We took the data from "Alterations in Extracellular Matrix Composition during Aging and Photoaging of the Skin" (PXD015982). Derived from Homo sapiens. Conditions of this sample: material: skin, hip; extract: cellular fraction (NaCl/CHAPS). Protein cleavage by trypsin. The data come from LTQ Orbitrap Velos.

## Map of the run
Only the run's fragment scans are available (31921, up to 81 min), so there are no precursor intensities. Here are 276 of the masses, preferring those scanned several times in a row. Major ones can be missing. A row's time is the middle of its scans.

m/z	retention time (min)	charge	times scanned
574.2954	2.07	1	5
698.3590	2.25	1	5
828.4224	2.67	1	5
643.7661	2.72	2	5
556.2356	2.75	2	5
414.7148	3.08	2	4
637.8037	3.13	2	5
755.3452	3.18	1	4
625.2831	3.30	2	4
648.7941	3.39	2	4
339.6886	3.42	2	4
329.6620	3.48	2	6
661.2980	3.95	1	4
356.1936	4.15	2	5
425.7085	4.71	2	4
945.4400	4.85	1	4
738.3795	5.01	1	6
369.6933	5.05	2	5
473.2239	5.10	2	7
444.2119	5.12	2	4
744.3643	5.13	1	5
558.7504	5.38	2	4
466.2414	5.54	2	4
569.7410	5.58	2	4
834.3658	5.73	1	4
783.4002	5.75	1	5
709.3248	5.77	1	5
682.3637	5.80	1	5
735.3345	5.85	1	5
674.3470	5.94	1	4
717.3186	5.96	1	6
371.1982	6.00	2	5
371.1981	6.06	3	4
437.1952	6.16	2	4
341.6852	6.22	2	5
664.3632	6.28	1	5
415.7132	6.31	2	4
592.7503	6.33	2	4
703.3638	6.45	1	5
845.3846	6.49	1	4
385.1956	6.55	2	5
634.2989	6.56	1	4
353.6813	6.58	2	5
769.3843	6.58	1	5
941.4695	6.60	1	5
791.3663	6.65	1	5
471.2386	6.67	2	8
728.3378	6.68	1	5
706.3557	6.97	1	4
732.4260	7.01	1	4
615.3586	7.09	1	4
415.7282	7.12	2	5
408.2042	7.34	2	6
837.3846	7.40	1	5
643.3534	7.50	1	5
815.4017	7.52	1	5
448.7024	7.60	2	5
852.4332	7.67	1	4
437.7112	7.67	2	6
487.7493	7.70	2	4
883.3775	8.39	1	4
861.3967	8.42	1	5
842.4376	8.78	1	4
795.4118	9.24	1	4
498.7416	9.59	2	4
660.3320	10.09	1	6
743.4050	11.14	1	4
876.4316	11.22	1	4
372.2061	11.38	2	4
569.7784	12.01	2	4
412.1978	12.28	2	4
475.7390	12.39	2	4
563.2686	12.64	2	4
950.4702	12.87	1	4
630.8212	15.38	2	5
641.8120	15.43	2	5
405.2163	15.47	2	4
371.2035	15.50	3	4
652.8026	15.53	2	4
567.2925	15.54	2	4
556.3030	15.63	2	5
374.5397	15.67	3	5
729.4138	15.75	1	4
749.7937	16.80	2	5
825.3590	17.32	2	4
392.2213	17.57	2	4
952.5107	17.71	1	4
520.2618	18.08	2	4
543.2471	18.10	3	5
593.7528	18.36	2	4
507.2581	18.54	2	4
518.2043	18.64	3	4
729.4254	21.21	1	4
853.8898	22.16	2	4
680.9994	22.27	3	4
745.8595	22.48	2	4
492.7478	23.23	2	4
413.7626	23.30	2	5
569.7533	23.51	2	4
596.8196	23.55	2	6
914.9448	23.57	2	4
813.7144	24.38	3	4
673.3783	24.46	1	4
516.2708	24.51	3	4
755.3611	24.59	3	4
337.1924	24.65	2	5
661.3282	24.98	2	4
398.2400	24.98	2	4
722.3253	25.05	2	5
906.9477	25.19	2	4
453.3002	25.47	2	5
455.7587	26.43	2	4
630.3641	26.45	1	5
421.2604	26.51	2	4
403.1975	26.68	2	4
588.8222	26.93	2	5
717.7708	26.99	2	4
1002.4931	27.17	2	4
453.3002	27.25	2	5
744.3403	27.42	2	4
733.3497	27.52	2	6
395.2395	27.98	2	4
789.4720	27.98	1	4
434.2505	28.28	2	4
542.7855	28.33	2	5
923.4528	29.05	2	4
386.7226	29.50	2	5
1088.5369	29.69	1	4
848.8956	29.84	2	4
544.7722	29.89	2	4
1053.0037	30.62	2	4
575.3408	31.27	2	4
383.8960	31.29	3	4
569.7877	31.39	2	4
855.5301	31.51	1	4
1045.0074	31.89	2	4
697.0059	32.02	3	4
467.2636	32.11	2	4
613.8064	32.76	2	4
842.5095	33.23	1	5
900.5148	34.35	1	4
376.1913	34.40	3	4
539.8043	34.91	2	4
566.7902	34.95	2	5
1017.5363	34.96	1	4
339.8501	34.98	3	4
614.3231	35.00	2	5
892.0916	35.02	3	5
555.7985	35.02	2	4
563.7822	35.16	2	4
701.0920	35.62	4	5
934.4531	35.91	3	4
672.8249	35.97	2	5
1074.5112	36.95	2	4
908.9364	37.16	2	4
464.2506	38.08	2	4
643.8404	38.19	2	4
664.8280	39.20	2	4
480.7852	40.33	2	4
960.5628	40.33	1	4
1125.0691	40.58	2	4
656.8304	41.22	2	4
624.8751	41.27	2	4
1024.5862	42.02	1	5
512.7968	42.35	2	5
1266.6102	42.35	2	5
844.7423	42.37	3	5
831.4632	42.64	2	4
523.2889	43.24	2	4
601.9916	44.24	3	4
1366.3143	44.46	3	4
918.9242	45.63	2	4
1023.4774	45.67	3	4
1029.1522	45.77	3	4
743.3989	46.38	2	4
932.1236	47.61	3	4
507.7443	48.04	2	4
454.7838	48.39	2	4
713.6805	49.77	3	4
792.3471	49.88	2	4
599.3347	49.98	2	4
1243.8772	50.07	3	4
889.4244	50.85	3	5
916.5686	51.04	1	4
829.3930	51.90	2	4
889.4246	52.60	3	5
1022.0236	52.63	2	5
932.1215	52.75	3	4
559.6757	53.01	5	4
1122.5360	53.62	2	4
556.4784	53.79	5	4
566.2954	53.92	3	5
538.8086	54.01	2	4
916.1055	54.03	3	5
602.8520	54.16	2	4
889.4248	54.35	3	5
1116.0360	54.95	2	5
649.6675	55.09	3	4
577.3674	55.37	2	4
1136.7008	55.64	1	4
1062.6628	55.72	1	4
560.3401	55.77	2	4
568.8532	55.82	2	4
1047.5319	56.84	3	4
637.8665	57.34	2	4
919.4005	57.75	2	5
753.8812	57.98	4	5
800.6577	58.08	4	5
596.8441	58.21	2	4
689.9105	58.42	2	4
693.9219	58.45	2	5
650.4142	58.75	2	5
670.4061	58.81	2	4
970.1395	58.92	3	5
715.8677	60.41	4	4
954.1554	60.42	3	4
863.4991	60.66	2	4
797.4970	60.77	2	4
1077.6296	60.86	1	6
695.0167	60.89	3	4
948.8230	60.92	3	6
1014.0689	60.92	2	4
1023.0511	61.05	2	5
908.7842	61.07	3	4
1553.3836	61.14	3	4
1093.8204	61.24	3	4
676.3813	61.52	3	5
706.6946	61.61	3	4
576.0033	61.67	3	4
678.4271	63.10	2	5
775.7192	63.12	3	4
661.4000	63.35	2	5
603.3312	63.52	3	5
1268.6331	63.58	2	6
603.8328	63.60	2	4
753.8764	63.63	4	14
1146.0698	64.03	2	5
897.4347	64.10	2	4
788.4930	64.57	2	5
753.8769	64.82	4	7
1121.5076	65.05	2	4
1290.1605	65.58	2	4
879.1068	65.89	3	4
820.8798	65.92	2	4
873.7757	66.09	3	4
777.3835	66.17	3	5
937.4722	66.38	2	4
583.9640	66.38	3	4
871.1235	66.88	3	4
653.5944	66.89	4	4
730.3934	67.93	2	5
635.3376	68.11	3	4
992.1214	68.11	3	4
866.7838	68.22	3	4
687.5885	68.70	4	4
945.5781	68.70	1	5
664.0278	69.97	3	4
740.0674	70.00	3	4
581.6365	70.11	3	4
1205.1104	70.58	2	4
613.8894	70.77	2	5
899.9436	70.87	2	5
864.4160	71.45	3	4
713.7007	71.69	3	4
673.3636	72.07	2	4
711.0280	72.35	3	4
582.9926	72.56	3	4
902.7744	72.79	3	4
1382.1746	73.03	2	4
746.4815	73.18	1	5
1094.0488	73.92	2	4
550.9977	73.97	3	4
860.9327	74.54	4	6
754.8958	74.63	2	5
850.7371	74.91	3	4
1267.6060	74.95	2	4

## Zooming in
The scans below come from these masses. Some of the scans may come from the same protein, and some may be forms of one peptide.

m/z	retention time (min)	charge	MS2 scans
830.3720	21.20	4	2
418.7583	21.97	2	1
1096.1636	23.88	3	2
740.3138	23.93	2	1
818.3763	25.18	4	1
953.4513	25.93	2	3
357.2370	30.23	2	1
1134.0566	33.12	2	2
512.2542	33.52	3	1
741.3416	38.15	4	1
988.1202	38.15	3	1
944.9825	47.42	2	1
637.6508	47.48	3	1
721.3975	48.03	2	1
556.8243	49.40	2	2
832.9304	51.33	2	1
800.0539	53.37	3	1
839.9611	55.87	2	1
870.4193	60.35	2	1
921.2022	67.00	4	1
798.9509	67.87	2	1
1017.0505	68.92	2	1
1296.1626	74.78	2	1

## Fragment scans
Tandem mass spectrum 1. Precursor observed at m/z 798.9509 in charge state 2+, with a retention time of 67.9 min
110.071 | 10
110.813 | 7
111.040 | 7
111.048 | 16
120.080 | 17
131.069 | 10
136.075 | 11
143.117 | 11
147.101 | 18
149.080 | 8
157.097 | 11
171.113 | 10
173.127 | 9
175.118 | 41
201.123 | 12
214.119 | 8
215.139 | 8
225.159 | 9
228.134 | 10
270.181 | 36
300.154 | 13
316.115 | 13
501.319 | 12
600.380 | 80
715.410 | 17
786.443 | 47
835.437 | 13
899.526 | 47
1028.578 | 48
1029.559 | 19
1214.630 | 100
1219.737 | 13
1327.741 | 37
Possible peptides:
1. VGILGEELADVGGVLR | 0.99
Fragment annotation: y1 = 175.118, y5 = 501.319, y6 = 600.380, y7 = 715.410, y8 = 786.443, y9 = 899.526, y10 = 1028.578, y12 = 1214.630, y13 = 1327.741, b2 = 157.097, b3 = 270.181, internal GI-CO = 143.117, internal GI = 171.113, internal VGG = 214.119, internal LGE = 300.154, internal GEE = 316.115

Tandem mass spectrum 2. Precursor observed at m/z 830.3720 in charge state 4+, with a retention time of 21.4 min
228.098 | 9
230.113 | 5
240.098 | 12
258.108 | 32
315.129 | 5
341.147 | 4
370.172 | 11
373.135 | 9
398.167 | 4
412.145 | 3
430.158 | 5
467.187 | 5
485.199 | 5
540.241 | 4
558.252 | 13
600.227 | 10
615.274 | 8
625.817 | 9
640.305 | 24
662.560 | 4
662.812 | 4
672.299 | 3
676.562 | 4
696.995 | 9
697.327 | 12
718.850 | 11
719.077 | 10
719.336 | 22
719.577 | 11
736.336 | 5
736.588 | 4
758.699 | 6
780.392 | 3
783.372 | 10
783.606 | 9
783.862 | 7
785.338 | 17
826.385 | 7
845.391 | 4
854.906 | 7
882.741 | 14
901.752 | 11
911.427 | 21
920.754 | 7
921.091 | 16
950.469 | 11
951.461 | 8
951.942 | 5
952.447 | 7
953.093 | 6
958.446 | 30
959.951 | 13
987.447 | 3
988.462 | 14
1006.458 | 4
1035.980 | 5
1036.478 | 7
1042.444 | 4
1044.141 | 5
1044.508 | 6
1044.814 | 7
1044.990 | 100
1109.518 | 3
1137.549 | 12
Possible peptides:
1. GMP(ox)GSP(ox)GGP(ox)GSDGKP(ox)GPP(ox)GSQGESGRP(ox)GPP(ox)GPSGPR | 0.30
Fragment annotation: y8 = 780.392, y10 = 950.469, y13++ = 625.817, y15++ = 718.850, y17++ = 826.385, y18++ = 854.906, y19++ = 911.427, y20++ = 959.951, y20+++ = 640.305, y21++ = 988.462, y22++ = 1044.990, y22+++ = 696.995, y24++ = 1137.549, y24+++ = 758.699, y28+++ = 882.741, y29+++ = 901.752, y30+++ = 920.754, y31+++ = 958.446, y32+++ = 987.447, y33+++ = 1006.458, y34+++ = 1044.141, y22-H2O++ = 1035.980, y22-NH3++ = 1036.478, internal P(ox)GG = 228.098, internal P(ox)GS-H2O = 240.098, internal P(ox)GS = 258.108, internal QGE = 315.129, internal P(ox)GGP(ox) = 341.147, internal P(ox)GSD = 373.135, internal P(ox)GGP(ox)G = 398.167, internal P(ox)GSDG = 430.158, internal P(ox)GSP(ox)GG = 485.199, internal PP(ox)GSQG = 540.241, internal P(ox)GSDGK = 558.252, y22+++ isotope = 697.327, y30+++ isotope = 921.091

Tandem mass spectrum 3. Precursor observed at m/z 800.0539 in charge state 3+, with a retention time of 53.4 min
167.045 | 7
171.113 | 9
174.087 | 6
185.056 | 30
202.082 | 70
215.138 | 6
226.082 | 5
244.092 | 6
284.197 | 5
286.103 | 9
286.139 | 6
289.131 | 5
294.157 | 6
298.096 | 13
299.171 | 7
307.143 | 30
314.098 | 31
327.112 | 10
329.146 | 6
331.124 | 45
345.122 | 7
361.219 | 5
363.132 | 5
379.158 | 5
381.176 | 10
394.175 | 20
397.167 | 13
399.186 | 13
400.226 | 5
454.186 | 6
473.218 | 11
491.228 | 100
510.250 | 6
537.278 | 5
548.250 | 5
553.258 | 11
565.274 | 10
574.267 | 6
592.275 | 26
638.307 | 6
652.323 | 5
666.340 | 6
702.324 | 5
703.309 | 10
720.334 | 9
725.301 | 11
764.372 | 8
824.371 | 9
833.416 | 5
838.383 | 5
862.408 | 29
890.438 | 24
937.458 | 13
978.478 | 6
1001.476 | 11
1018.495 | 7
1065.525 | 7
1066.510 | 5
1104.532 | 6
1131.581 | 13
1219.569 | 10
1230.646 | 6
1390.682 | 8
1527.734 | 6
Possible peptides:
1. SNELGDVGVHC(cam)VLQGLQTPSC(cam)K | 0.99
Fragment annotation: y2 = 307.143, y3 = 394.175, y4 = 491.228, y5 = 592.275, y6 = 720.334, y7 = 833.416, y8 = 890.438, y9 = 1018.495, y10 = 1131.581, y11 = 1230.646, y12 = 1390.682, y13 = 1527.734, y13++ = 764.372, b2 = 202.082, b3 = 331.124, y2-H2O = 289.131, y4-H2O = 473.218, y5-H2O = 574.267, y6-H2O = 702.324, y6-NH3 = 703.309, y9-NH3 = 1001.476, b2-NH3 = 185.056, b3-NH3 = 314.098, a2 = 174.087, internal LG = 171.113, internal NE-H2O = 226.082, internal NE = 244.092, internal LGD = 286.139, internal GVH = 294.157, internal HC(cam) = 298.096, internal LQG = 299.171, internal PSC(cam)-H2O = 327.112, internal GDVG = 329.146, internal PSC(cam) = 345.122, internal VHC(cam) = 397.167, internal GVHC(cam) = 454.186, internal HC(cam)VL = 510.250

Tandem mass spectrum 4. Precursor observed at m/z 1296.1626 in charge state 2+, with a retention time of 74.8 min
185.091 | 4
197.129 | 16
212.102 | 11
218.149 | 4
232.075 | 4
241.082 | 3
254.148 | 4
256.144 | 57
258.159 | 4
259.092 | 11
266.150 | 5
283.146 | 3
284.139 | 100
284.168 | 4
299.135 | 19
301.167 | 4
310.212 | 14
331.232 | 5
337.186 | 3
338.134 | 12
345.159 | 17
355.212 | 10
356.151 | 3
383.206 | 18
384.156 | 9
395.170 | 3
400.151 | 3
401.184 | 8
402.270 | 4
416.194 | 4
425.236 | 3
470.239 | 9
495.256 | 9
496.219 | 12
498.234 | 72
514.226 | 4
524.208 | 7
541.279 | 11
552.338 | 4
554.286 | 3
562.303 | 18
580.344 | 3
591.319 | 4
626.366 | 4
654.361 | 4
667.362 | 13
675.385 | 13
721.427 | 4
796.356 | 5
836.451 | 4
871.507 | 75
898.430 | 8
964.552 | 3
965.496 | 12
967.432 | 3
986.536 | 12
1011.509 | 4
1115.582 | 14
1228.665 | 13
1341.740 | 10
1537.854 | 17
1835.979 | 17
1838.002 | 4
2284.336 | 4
Possible peptides:
1. EEPWVDPNSPVLLEDPVLC(cam)ALAK | 0.99
Fragment annotation: y2 = 218.149, y3 = 331.232, y4 = 402.270, y5 = 562.303, y6 = 675.385, y8 = 871.507, y9 = 986.536, y10 = 1115.582, y11 = 1228.665, y12 = 1341.740, y14 = 1537.854, y17 = 1835.979, b2 = 259.092, b3 = 356.151, b8 = 967.432, b2-H2O = 241.082, b3-H2O = 338.134, b4-H2O = 524.208, internal PNS = 299.135, internal PVL = 310.212, internal LC(cam)A = 345.159, internal PWV = 383.206, internal WVD = 401.184, internal C(cam)ALA = 416.194, internal DPVL = 425.236, internal PVLC(cam) = 470.239, internal PNSPV = 495.256, internal PWVD = 498.234, internal PVLC(cam)A = 541.279, internal PVLLE = 552.338, internal PVLC(cam)AL = 654.361, internal PVLLED = 667.362

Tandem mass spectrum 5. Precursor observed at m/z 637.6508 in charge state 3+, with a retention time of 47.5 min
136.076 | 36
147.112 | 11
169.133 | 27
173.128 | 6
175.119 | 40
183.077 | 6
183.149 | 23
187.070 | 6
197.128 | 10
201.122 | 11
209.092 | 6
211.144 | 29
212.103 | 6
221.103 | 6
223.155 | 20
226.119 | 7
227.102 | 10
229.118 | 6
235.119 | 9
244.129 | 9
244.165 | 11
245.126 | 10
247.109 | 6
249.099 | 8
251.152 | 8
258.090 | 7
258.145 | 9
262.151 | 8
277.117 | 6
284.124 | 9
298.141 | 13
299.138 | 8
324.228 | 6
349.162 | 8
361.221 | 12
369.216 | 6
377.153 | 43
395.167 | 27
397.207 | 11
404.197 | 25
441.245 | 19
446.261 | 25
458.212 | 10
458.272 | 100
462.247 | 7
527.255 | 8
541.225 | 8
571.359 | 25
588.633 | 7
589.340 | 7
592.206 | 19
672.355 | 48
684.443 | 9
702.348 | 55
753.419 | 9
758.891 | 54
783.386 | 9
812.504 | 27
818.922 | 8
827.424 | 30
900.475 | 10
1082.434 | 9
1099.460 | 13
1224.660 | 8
Possible peptides:
1. EQHLYYQDQLLPVSR + a sodium ion in place of a proton (+21.982 Da) (site open) | 0.90
Fragment annotation: y1 = 175.119, y2 = 262.151, y3 = 361.221, y4 = 458.272, y5 = 571.359, y6 = 684.443, y7 = 812.504, y11++ = 702.348, y12++ = 758.891, y13++ = 827.424, b3 = 395.167, b8 = 1099.460, y2-NH3 = 245.126, y4-NH3 = 441.245, y13-NH3++ = 818.922, b3-H2O = 377.153, b8-NH3 = 1082.434, b8-H2O++ = 541.225, internal PV-CO = 169.133, internal LP-CO = 183.149, internal PV = 197.128, internal LP = 211.144, internal HL-CO = 223.155, internal HL = 251.152, internal LLP = 324.228, internal YYQD(na) = 592.206, Y immonium = 136.076

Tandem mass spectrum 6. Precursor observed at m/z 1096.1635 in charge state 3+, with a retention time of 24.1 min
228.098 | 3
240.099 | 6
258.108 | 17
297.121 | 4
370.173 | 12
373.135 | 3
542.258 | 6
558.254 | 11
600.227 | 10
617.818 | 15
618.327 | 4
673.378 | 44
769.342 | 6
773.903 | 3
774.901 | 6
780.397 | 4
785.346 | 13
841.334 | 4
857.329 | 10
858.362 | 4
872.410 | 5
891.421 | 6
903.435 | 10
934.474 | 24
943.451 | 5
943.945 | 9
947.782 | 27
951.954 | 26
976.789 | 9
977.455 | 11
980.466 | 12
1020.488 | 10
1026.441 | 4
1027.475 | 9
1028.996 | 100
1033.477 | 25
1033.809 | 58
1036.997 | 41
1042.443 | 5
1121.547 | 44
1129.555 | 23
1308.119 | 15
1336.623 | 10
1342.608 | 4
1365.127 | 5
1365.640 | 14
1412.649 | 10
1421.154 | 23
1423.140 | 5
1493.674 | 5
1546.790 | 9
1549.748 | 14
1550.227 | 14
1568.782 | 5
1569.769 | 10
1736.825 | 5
Possible peptides:
1. GM(ox)PGSP(ox)GGP(ox)GSDGKPGPP(ox)GSQGESGRPGPP(ox)GPSGPR | 0.20
2. GMP(ox)GSP(ox)GGP(ox)GSDGKPGPP(ox)GSQGESGRPGP(ox)PGPSGPR | 0.15
The site of the modification is ambiguous.
Fragment annotation (top candidate): y8 = 780.397, y10 = 934.474, y13++ = 617.818, y19++ = 903.435, y20++ = 951.954, y21++ = 980.466, y22++ = 1028.996, y24++ = 1121.547, y31++ = 1421.154, y20-NH3++ = 943.451, y22-NH3++ = 1020.488, y31-NH3++ = 1412.649, internal P(ox)GG = 228.098, internal GSP(ox)-H2O = 240.099, internal GSP(ox) = 258.108, internal P(ox)GSD = 373.135, internal P(ox)GSDGK = 558.254, y20-NH3++ isotope = 943.945

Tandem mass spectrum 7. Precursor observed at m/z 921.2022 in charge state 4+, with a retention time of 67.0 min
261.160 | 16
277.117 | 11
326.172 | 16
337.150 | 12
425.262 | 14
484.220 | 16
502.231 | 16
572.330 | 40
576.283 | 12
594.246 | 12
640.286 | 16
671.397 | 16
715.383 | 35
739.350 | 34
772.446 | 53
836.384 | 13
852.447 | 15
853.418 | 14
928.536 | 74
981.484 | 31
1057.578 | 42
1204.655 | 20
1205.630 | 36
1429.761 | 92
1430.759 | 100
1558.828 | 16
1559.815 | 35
Possible peptides:
1. GM(ox)NALHVLEM(ox)SANPLDNNGIEPGAFEGVTVFHIR | 0.90
Fragment annotation: y3 = 425.262, y4 = 572.330, y5 = 671.397, y6 = 772.446, y8 = 928.536, y9 = 1057.578, y10 = 1204.655, y13 = 1429.761, y13++ = 715.383, b6 = 640.286, b7 = 739.350, b8 = 852.447, b9 = 981.484, internal FE = 277.117, internal PLD = 326.172, internal PGAFE = 502.231, y13 isotope = 1430.759

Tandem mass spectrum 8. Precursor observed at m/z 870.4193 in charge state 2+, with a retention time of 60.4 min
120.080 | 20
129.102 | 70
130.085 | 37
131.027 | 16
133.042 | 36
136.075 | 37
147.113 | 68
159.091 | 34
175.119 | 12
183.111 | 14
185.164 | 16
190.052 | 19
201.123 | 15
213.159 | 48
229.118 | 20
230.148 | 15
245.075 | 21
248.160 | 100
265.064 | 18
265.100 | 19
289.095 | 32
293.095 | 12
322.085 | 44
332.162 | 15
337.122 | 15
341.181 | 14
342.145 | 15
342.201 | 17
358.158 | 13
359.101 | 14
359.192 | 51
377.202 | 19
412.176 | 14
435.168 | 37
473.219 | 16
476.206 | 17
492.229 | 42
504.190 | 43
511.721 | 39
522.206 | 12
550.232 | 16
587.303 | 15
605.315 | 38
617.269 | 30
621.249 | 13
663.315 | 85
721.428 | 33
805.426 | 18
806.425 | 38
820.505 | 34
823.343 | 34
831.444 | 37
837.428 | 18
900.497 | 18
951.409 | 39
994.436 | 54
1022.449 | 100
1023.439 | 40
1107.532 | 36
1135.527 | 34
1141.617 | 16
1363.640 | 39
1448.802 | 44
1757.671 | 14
Possible peptides:
1. M(ox)YGIS(-h2o)LC(cam)QAILDETK | 0.75
Fragment annotation: y1 = 147.113, y2 = 248.160, y3 = 377.202, y4 = 492.229, y5 = 605.315, b5 = 550.232, b6 = 663.315, b7 = 823.343, b8 = 951.409, b9 = 1022.449, b10 = 1135.527, b12 = 1363.640, y1-H2O = 129.102, y1-NH3 = 130.085, y2-H2O = 230.148, y3-H2O = 359.192, y5-H2O = 587.303, b2-H2O = 293.095, a10 = 1107.532, internal ILD = 342.201, internal LDE = 358.158, internal LC(cam)QA = 473.219, C(cam) immonium = 133.042, Y immonium = 136.075

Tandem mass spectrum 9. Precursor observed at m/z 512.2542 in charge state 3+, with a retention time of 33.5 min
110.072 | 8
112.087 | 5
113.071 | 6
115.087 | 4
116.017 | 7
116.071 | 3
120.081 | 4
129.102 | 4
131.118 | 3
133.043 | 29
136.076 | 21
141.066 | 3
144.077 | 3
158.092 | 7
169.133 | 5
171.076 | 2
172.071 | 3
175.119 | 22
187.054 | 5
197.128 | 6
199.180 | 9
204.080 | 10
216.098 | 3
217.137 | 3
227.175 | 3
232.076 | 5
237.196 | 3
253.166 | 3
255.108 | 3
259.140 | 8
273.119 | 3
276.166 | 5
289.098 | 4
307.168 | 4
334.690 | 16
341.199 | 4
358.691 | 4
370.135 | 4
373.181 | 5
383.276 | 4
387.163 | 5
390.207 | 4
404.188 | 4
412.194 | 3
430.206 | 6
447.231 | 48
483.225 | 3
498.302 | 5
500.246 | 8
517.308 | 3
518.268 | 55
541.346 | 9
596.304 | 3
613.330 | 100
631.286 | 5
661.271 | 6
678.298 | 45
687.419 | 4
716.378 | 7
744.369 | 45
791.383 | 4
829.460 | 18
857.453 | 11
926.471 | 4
Possible peptides:
1. IVR(me)DDMLC(cam)AGNTR | 0.65
2. IVRD(me)DMLC(cam)AGNTR | 0.10
The site of the modification is ambiguous.
Fragment annotation (top candidate): y1 = 175.119, y2 = 276.166, y3 = 390.207, y4 = 447.231, y5 = 518.268, y6 = 678.298, y7 = 791.383, b3 = 383.276, b4 = 498.302, b5 = 613.330, b5++ = 307.168, b6 = 744.369, b7 = 857.453, y1-NH3 = 158.092, y2-NH3 = 259.140, y3-NH3 = 373.181, y4-NH3 = 430.206, y6-NH3 = 661.271, b5-NH3 = 596.304, b8-H2O++ = 500.246, a6 = 716.378, a7 = 829.460, internal GN-CO = 144.077, internal GN = 172.071, internal C(cam)A-CO = 204.080, internal NT = 216.098, internal C(cam)A = 232.076, internal GNT-H2O = 255.108, internal GNT = 273.119, internal C(cam)AG = 289.098, R-NH3 immonium = 112.087, C(cam) immonium = 133.043

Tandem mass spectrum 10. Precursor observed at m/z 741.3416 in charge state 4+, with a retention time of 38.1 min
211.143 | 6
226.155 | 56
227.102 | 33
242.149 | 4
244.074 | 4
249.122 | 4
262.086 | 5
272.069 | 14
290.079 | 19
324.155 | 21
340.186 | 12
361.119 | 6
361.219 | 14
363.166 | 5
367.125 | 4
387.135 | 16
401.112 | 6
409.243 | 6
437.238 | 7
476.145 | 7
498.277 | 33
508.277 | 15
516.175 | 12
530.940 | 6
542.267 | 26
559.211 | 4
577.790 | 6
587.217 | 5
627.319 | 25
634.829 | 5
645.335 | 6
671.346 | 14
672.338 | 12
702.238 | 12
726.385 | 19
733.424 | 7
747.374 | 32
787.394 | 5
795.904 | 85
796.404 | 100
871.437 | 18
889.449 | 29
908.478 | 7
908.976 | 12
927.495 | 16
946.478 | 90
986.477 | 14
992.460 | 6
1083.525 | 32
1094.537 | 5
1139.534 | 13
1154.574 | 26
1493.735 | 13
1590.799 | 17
Possible peptides:
1. LPEC(cam)EADDGC(cam)PKPPEIAHGYVEHSVR | 0.99
Fragment annotation: y3 = 361.219, y4 = 498.277, y5 = 627.319, y6 = 726.385, y7 = 889.449, y8 = 946.478, y9 = 1083.525, y9++ = 542.267, y10 = 1154.574, y10++ = 577.790, y13 = 1493.735, y13++ = 747.374, y14 = 1590.799, y14++ = 795.904, y14+++ = 530.940, y16++ = 908.478, b2 = 211.143, b3 = 340.186, y7-H2O = 871.437, y14-NH3++ = 787.394, internal PK = 226.155, internal PE = 227.102, internal EC(cam)-CO = 262.086, internal EC(cam)-H2O = 272.069, internal EC(cam) = 290.079, internal PPE = 324.155, internal C(cam)EA = 361.119, internal PEC(cam) = 387.135, internal PPEI = 437.238, internal C(cam)EAD = 476.145, internal PPEIA = 508.277, internal PEC(cam)E = 516.175, internal PPEIAH = 645.335, internal PEC(cam)EAD = 702.238, y14++ isotope = 796.404, y16++ isotope = 908.976

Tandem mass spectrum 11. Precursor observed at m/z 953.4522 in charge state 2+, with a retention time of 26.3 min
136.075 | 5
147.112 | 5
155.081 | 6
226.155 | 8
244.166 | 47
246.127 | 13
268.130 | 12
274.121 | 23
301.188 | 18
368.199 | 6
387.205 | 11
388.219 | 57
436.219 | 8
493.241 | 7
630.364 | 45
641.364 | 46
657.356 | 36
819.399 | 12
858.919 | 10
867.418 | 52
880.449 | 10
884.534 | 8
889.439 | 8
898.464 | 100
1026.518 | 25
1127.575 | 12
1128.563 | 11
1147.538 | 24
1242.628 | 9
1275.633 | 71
Possible peptides:
1. DGPP(ox)GPAGNTGAPGSP(ox)GVSGPK | 0.15
2. DGPP(ox)GPAGNTGAP(ox)GSPGVSGPK | 0.15
The site of the modification is ambiguous.
Fragment annotation (top candidate): y1 = 147.112, y2 = 244.166, y3 = 301.188, y4 = 388.219, y7 = 657.356, y10 = 898.464, y12 = 1026.518, y13 = 1127.575, y20++ = 867.418, y2-H2O = 226.155, y10-H2O = 880.449, y20-NH3++ = 858.919, internal GP = 155.081, internal GPP(ox) = 268.130, internal PP(ox)GPA = 436.219, internal PP(ox)GPAG = 493.241

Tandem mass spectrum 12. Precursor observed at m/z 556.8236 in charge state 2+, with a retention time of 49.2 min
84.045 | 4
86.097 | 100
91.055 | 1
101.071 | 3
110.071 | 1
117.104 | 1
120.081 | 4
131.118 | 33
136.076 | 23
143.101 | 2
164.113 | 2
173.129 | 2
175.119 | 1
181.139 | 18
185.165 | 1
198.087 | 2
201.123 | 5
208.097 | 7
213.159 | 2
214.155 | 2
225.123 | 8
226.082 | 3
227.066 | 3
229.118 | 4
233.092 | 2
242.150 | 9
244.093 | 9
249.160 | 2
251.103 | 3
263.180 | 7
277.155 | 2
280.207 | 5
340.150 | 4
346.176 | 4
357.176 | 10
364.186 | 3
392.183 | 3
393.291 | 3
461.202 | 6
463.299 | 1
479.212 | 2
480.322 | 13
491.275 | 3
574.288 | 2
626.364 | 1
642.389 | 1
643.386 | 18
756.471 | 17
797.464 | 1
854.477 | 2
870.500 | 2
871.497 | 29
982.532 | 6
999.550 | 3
Possible peptides:
1. LQDLYSIVR(+6) | 0.99
Fragment annotation: y1 = 181.139, y2 = 280.207, y3 = 393.291, y4 = 480.322, y5 = 643.386, y6 = 756.471, y7 = 871.497, y8 = 999.550, b2 = 242.150, b3 = 357.176, y1-NH3 = 164.113, y2-NH3 = 263.180, y4-NH3 = 463.299, y5-NH3 = 626.364, y7-NH3 = 854.477, y8-NH3 = 982.532, y8-H2O++ = 491.275, b2-NH3 = 225.123, b3-NH3 = 340.150, a2 = 214.155, internal SI-CO = 173.129, internal IV-CO = 185.165, internal SI = 201.123, internal IV = 213.159, internal DL = 229.118, internal YS-H2O = 233.092, internal QD = 244.093, internal LY-CO = 249.160, internal YS = 251.103, internal LY = 277.155, internal LYS-H2O = 346.176, internal LYS = 364.186, internal DLY = 392.183, internal DLYS = 479.212, Q-NH3 immonium = 84.045, L/I immonium = 86.097, Q immonium = 101.071, Y immonium = 136.076

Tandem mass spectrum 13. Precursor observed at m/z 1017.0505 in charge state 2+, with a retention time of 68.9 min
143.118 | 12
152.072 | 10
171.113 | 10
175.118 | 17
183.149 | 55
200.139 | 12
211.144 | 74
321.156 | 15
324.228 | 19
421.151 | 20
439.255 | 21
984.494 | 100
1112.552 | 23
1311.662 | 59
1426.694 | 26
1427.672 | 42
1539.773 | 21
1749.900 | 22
Possible peptides:
1. AVLPLLDAQQPC(cam)YLLYR | 0.99
Fragment annotation: y1 = 175.118, y7 = 984.494, y8 = 1112.552, y10 = 1311.662, y11 = 1426.694, y12 = 1539.773, y14 = 1749.900, b2 = 171.113, y2-NH3 = 321.156, a2 = 143.118, internal LP-CO = 183.149, internal LP = 211.144, internal LPL = 324.228, internal PC(cam)Y = 421.151, internal PLLD = 439.255

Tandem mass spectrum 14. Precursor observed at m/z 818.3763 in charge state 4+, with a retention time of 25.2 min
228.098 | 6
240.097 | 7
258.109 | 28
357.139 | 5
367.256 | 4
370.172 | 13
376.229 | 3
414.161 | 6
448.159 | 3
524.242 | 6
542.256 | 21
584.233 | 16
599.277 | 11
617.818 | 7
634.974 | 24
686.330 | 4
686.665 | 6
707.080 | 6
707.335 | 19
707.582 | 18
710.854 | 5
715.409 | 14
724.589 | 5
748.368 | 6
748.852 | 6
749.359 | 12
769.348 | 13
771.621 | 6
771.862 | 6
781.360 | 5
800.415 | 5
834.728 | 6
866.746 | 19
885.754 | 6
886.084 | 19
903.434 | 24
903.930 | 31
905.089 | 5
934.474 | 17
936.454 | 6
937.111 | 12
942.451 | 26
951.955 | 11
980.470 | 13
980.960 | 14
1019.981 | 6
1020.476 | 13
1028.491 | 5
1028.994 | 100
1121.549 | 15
Possible peptides:
1. GMP(ox)GSP(ox)GGPGSDGKPGPP(ox)GSQGESGRPGPP(ox)GPSGPR | 0.10
2. GMP(ox)GSP(ox)GGPGSDGKPGPP(ox)GSQGESGRP(ox)GPPGPSGPR | 0.10
3. GMP(ox)GSPGGP(ox)GSDGKPGPP(ox)GSQGESGRP(ox)GPPGPSGPR | 0.10
4. GMPGSP(ox)GGP(ox)GSDGKPGPP(ox)GSQGESGRP(ox)GPPGPSGPR | 0.10
The site of the modification is ambiguous.
Fragment annotation (top candidate): y10 = 934.474, y13++ = 617.818, y15++ = 710.854, y19++ = 903.434, y20++ = 951.955, y20+++ = 634.974, y21++ = 980.470, y22++ = 1028.994, y22+++ = 686.330, y24++ = 1121.549, y28+++ = 866.746, y29+++ = 885.754, y31+++ = 942.451, y22-H2O++ = 1019.981, y22-NH3++ = 1020.476, internal P(ox)GG = 228.098, internal P(ox)GS-H2O = 240.097, internal P(ox)GS = 258.109, internal PGSD = 357.139, internal PGSDG = 414.161, internal PGSDGK = 542.256, y22+++ isotope = 686.665, y29+++ isotope = 886.084, y19++ isotope = 903.930

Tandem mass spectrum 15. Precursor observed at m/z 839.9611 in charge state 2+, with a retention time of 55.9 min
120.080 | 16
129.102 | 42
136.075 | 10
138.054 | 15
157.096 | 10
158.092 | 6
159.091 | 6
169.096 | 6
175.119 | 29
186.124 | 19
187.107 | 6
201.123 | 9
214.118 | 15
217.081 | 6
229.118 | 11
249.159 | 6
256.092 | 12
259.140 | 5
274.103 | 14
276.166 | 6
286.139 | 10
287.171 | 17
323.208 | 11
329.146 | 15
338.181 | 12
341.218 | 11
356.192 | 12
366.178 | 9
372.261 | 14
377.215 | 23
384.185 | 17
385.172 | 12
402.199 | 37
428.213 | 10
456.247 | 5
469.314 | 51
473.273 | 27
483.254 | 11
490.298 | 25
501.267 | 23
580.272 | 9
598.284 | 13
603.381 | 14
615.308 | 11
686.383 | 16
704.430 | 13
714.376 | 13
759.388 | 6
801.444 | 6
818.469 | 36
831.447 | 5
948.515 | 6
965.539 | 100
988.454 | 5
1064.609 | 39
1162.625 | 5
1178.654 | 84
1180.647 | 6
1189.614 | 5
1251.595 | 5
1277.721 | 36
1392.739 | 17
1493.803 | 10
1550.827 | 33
Possible peptides:
1. KGTDVNVFNTILTTR | 0.99
Fragment annotation: y1 = 175.119, y2 = 276.166, y3 = 377.215, y4 = 490.298, y5 = 603.381, y6 = 704.430, y7 = 818.469, y8 = 965.539, y9 = 1064.609, y10 = 1178.654, y11 = 1277.721, y12 = 1392.739, y13 = 1493.803, y14 = 1550.827, b2 = 186.124, b3 = 287.171, b4 = 402.199, b5 = 501.267, b6 = 615.308, b7 = 714.376, b11 = 1189.614, y1-NH3 = 158.092, y2-NH3 = 259.140, y4-NH3 = 473.273, y7-NH3 = 801.444, y8-NH3 = 948.515, b2-NH3 = 169.096, b4-H2O = 384.185, b4-NH3 = 385.172, b5-H2O = 483.254, b6-NH3 = 598.284, a7 = 686.383, p-NH3++ = 831.447, internal VN = 214.118, internal TD = 217.081, internal GTD-H2O = 256.092, internal GTD = 274.103, internal DVN = 329.146, internal DVNV = 428.213, F immonium = 120.080

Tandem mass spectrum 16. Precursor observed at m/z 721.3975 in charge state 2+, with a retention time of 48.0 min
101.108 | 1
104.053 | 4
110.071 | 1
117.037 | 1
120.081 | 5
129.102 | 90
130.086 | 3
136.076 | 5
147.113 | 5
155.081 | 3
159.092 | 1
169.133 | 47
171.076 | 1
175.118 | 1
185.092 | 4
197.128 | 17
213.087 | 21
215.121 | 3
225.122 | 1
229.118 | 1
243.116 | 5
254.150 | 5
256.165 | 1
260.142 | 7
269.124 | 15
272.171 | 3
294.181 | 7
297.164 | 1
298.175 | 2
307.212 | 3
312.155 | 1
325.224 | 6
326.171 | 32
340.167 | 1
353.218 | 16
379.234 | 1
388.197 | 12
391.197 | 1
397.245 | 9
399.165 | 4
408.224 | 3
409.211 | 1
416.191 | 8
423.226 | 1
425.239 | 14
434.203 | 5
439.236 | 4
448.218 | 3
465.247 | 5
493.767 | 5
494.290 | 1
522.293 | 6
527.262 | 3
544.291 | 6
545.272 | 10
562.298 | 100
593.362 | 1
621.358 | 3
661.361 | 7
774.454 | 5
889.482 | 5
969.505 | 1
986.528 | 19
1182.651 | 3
Possible peptides:
1. MKPVPDLVPGNFK | 0.99
Fragment annotation: y1 = 147.113, y2 = 294.181, y3 = 408.224, y4 = 465.247, y5 = 562.298, y6 = 661.361, y7 = 774.454, y8 = 889.482, y9 = 986.528, y9++ = 493.767, y11 = 1182.651, b2 = 260.142, y1-H2O = 129.102, y1-NH3 = 130.086, y3-NH3 = 391.197, y4-NH3 = 448.218, y5-NH3 = 545.272, y9-NH3 = 969.505, b2-NH3 = 243.116, b3-NH3 = 340.167, b4-NH3 = 439.236, internal VPG = 254.150, internal PGN = 269.124, internal VPD = 312.155, internal KPV = 325.224, internal PDL = 326.171, internal PVPD = 409.211, internal PGNF = 416.191, internal VPDL = 425.239, internal PVPDL = 522.293, internal PVPDLV = 621.358, K immonium = 101.108, M immonium = 104.053, F immonium = 120.081

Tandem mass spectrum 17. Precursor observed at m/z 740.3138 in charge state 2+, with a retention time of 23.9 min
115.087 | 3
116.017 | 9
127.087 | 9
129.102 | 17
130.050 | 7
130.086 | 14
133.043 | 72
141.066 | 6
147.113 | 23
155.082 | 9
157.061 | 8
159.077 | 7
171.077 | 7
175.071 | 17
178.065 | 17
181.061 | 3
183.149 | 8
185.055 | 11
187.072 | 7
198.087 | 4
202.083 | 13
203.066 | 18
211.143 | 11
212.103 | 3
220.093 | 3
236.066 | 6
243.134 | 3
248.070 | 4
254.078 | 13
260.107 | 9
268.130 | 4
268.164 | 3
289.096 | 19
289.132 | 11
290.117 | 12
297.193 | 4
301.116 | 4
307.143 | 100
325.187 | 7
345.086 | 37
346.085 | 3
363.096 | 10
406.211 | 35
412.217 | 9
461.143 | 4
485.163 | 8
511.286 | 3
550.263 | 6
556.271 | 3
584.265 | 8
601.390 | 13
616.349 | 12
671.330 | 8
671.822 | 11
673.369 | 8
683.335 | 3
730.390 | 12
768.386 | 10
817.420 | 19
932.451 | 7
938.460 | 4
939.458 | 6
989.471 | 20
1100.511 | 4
Possible peptides:
1. DSC(cam)QGDSGGPLVC(cam)K | 0.99
Fragment annotation: y1 = 147.113, y2 = 307.143, y3 = 406.211, y5 = 616.349, y6 = 673.369, y7 = 730.390, y8 = 817.420, y9 = 932.451, y10 = 989.471, b2 = 203.066, b3 = 363.096, y1-H2O = 129.102, y1-NH3 = 130.086, y2-H2O = 289.132, y2-NH3 = 290.117, y11-NH3 = 1100.511, y11-H2O++ = 550.263, b2-H2O = 185.055, b3-H2O = 345.086, a2 = 175.071, internal GP-CO = 127.087, internal GP = 155.082, internal PL-CO = 183.149, internal SGG = 202.083, internal PL = 211.143, internal GGP = 212.103, internal SC(cam) = 248.070, internal VC(cam) = 260.107, internal GPL = 268.164, internal C(cam)Q = 289.096, internal QGD = 301.116, internal GGPL = 325.187, internal C(cam)QGD = 461.143, C(cam) immonium = 133.043

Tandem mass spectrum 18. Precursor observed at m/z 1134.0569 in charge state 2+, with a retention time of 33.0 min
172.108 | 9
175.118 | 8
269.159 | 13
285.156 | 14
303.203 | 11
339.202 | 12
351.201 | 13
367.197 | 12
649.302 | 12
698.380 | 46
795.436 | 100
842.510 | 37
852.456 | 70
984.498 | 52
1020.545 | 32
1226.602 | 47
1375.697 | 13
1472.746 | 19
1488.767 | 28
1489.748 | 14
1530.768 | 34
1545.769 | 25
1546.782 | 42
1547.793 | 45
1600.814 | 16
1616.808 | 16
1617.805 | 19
Possible peptides:
1. GEGGPP(ox)GVAGPPGGSGPAGPP(ox)GPQGVK | 0.25
2. GEGGPPGVAGPP(ox)GGSGPAGPP(ox)GPQGVK | 0.05
The site of the modification is ambiguous.
Fragment annotation (top candidate): y3 = 303.203, y7 = 698.380, y8 = 795.436, y9 = 852.456, y11 = 1020.545, y16 = 1375.697, y17 = 1472.746, y19 = 1600.814, internal QGV = 285.156, internal PP(ox)GV = 367.197

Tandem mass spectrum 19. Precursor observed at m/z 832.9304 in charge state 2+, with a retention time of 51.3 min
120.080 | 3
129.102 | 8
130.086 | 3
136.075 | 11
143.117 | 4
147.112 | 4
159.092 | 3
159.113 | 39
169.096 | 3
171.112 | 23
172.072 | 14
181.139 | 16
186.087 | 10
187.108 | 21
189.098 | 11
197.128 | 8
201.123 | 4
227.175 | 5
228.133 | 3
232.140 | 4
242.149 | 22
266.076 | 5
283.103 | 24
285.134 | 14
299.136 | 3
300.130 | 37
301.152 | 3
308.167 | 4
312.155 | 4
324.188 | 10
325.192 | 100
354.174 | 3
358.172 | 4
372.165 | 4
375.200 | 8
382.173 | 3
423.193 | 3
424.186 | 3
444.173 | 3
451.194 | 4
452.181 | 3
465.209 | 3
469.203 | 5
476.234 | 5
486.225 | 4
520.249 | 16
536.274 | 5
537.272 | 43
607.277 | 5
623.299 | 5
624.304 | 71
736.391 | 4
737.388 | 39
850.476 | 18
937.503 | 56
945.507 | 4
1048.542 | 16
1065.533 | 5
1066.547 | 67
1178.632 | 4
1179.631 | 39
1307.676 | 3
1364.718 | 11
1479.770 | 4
Possible peptides:
1. SVNGQIESLISPDGSR(+6) | 0.99
Fragment annotation: y1 = 181.139, y3 = 325.192, y5 = 537.272, y6 = 624.304, y7 = 737.388, y8 = 850.476, y9 = 937.503, y10 = 1066.547, y11 = 1179.631, y13 = 1364.718, b2 = 187.108, b3 = 301.152, b4 = 358.172, b5 = 486.225, y3-NH3 = 308.167, y4-NH3 = 423.193, y5-NH3 = 520.249, y6-NH3 = 607.277, y10-H2O = 1048.542, b2-H2O = 169.096, b5-NH3 = 469.203, a2 = 159.113, internal NG = 172.072, internal GQ = 186.087, internal SL = 201.123, internal LI = 227.175, internal QI = 242.149, internal NGQ = 300.130

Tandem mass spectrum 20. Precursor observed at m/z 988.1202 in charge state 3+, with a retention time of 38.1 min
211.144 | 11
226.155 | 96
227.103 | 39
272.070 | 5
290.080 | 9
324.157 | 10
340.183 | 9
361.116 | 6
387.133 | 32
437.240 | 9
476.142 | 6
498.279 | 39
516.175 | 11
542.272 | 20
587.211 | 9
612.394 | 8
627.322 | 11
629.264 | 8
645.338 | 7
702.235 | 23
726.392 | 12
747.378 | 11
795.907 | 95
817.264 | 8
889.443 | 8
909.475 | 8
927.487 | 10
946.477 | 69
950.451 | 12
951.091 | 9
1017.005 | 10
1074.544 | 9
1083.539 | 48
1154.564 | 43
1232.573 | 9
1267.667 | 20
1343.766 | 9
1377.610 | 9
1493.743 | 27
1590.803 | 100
The same neutral mass as scan 10, in a different charge state and at about the same time. Recurring here: scan 10's y8, y9, y9++, y10, y13, y13++, y14 and y14++.
Possible peptides:
1. LPEC(cam)EADDGC(cam)PKPPEIAHGYVEHSVR | 0.99
Fragment annotation: y4 = 498.279, y5 = 627.322, y6 = 726.392, y7 = 889.443, y8 = 946.477, y9 = 1083.539, y9++ = 542.272, y10 = 1154.564, y11 = 1267.667, y13 = 1493.743, y13++ = 747.378, y14 = 1590.803, y14++ = 795.907, y18++ = 1017.005, b2 = 211.144, b3 = 340.183, b5 = 629.264, internal PK = 226.155, internal PE = 227.103, internal EC(cam)-H2O = 272.070, internal EC(cam) = 290.080, internal PPE = 324.157, internal C(cam)EA = 361.116, internal PEC(cam) = 387.133, internal PPEI = 437.240, internal C(cam)EAD = 476.142, internal PEC(cam)E = 516.175, internal PEC(cam)EA = 587.211, internal PPEIAH = 645.338

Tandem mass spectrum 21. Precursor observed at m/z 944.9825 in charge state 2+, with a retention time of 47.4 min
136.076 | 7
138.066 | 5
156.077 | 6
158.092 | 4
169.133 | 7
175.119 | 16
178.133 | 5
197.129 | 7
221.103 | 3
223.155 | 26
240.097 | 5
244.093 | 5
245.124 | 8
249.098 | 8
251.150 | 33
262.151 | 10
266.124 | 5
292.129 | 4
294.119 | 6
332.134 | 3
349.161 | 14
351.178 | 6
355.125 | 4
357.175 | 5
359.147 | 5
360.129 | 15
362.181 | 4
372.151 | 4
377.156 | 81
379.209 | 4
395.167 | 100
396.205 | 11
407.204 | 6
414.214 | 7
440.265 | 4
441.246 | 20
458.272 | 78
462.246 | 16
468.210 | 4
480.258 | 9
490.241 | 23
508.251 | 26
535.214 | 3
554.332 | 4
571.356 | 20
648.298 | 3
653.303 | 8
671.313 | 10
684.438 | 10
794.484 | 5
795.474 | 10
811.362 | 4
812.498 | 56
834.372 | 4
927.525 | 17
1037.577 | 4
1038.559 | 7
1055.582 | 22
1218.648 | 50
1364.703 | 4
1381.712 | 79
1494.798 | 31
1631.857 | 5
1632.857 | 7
Compared with scan 5, the neutral mass is about 21.98 Da lighter. Shared peaks include that scan's b3, y1, y2, y4, y5, y6 and y7.
Possible peptides:
1. EQHLYYQDQLLPVSR | 0.99
Fragment annotation: y1 = 175.119, y2 = 262.151, y4 = 458.272, y5 = 571.356, y6 = 684.438, y7 = 812.498, y8 = 927.525, y9 = 1055.582, y10 = 1218.648, y11 = 1381.712, y12 = 1494.798, y13 = 1631.857, b3 = 395.167, b4 = 508.251, b5 = 671.313, b6 = 834.372, y1-NH3 = 158.092, y2-NH3 = 245.124, y4-H2O = 440.265, y4-NH3 = 441.246, y5-NH3 = 554.332, y7-H2O = 794.484, y7-NH3 = 795.474, y9-H2O = 1037.577, y9-NH3 = 1038.559, b2-H2O = 240.097, b3-H2O = 377.156, b4-H2O = 490.241, b5-H2O = 653.303, a4 = 480.258, internal PV-CO = 169.133, internal PV = 197.129, internal HL-CO = 223.155, internal QD = 244.093, internal HL = 251.150, internal QH = 266.124, internal YQ = 292.129, internal DQL = 357.175, internal QDQ = 372.151, internal QHL = 379.209, internal HLY = 414.214, internal YQDQ = 535.214, Y immonium = 136.076, y13 isotope = 1632.857

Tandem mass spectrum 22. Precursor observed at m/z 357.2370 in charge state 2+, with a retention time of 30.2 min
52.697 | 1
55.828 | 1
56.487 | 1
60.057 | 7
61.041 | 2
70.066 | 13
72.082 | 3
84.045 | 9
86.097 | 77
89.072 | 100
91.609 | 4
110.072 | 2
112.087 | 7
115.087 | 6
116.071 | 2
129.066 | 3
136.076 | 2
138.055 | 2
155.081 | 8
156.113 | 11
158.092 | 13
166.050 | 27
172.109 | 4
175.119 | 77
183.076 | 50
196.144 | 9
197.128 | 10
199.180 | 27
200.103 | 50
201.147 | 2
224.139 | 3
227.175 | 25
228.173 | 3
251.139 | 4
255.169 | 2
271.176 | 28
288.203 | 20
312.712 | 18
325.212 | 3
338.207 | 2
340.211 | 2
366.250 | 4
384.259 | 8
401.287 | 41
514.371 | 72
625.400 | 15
Possible peptides:
1. AAGLLLR | 0.30
2. AAGILLR | 0.30
3. AAGLLIR | 0.30
The I/L forms fit the peaks equally well.
Fragment annotation (top candidate): y1 = 175.119, y2 = 288.203, y3 = 401.287, y4 = 514.371, b3 = 200.103, y1-NH3 = 158.092, y2-NH3 = 271.176, y3-NH3 = 384.259, y6-NH3 = 625.400, a2 = 115.087, a3 = 172.109, internal AG = 129.066, internal LL-CO = 199.180, internal LL = 227.175, L/I immonium = 86.097, R-NH3 immonium = 112.087

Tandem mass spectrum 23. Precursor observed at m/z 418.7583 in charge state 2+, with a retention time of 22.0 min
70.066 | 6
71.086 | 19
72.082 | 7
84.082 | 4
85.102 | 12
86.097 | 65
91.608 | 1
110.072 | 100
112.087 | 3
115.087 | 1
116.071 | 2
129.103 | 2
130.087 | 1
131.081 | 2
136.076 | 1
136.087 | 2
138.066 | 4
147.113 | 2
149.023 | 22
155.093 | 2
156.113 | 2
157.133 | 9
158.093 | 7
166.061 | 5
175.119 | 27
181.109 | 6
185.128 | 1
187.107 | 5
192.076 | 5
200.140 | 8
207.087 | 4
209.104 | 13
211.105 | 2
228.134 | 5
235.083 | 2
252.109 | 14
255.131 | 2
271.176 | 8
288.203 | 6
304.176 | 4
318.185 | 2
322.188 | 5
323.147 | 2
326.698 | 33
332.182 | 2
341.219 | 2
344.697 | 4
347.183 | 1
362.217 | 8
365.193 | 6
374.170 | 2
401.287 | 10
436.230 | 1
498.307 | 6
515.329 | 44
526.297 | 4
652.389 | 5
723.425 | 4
Possible peptides:
1. ALHNLLR | 0.95
Fragment annotation: y1 = 175.119, y2 = 288.203, y3 = 401.287, y4 = 515.329, y5 = 652.389, y5++ = 326.698, b2 = 185.128, b3 = 322.188, b4 = 436.230, y1-NH3 = 158.093, y2-NH3 = 271.176, y4-NH3 = 498.307, y5-NH3++ = 318.185, b3-H2O = 304.176, a2 = 157.133, internal NL-CO = 200.140, internal NL = 228.134, internal HN = 252.109, internal NLL = 341.219, internal LHN = 365.193, L/I immonium = 86.097, H immonium = 110.072, R-NH3 immonium = 112.087

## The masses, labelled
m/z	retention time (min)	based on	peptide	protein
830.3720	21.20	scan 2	GMP(ox)GSP(ox)GGP(ox)GSDGKP(ox)GPP(ox)GSQGESGRP(ox)GPP(ox)GPSGPR (only a guess)	COL3A1, if the peptide is right
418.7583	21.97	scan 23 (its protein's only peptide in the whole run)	ALHNLLR	GPR4 (rests on one peptide)
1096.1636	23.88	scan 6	GM(ox)PGSP(ox)GGP(ox)GSDGKPGPP(ox)GSQGESGRPGPP(ox)GPSGPR (only a guess)	COL3A1, if the peptide is right
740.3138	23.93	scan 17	DSC(cam)QGDSGGPLVC(cam)K	TPSB2 (or a close relative)
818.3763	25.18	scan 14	GMP(ox)GSP(ox)GGPGSDGKPGPP(ox)GSQGESGRPGPP(ox)GPSGPR (only a guess)	COL3A1, if the peptide is right
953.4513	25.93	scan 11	DGPP(ox)GPAGNTGAPGSP(ox)GVSGPK (only a guess)	COL3A1, if the peptide is right
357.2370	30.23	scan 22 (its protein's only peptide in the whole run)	AAGLLLR (I or L uncertain)	PSMC3IP (or a close relative) (rests on one peptide)
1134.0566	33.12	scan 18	GEGGPP(ox)GVAGPPGGSGPAGPP(ox)GPQGVK (only a guess)	COL3A1, if the peptide is right
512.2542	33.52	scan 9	IVR(me)DDMLC(cam)AGNTR (uncertain)	TPSB2 (or a close relative), if the peptide is right
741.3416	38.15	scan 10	LPEC(cam)EADDGC(cam)PKPPEIAHGYVEHSVR	HP
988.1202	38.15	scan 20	LPEC(cam)EADDGC(cam)PKPPEIAHGYVEHSVR	HP
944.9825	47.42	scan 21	EQHLYYQDQLLPVSR	TPSB2 (or a close relative)
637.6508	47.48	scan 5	EQHLYYQDQLLPVSR and a sodium ion in place of a proton (+21.982 Da), position not fixed by the fragments	TPSB2 (or a close relative)
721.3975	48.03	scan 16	MKPVPDLVPGNFK	FGA
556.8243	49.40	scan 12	LQDLYSIVR(+6)	COL18A1
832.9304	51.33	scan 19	SVNGQIESLISPDGSR(+6)	COL3A1
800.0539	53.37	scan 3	SNELGDVGVHC(cam)VLQGLQTPSC(cam)K	RNH1
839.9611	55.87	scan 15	KGTDVNVFNTILTTR	ANXA1
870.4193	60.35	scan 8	M(ox)YGIS(-h2o)LC(cam)QAILDETK (uncertain)	ANXA1, if the peptide is right
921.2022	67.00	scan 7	GM(ox)NALHVLEM(ox)SANPLDNNGIEPGAFEGVTVFHIR	ASPN
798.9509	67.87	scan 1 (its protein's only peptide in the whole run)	VGILGEELADVGGVLR	SCARA5 (rests on one peptide)
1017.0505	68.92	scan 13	AVLPLLDAQQPC(cam)YLLYR	TWF2
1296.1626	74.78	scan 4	EEPWVDPNSPVLLEDPVLC(cam)ALAK	AKR1C1 (or a close relative)

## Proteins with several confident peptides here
- Scans 5, 17 and 21: 2 peptides of Tryptase beta-2 (TPSB2, P20231). These scans cover residues 92-106 and 218-231 of its 275 residues. Each could also come from a close relative. Scan 9 may belong here too.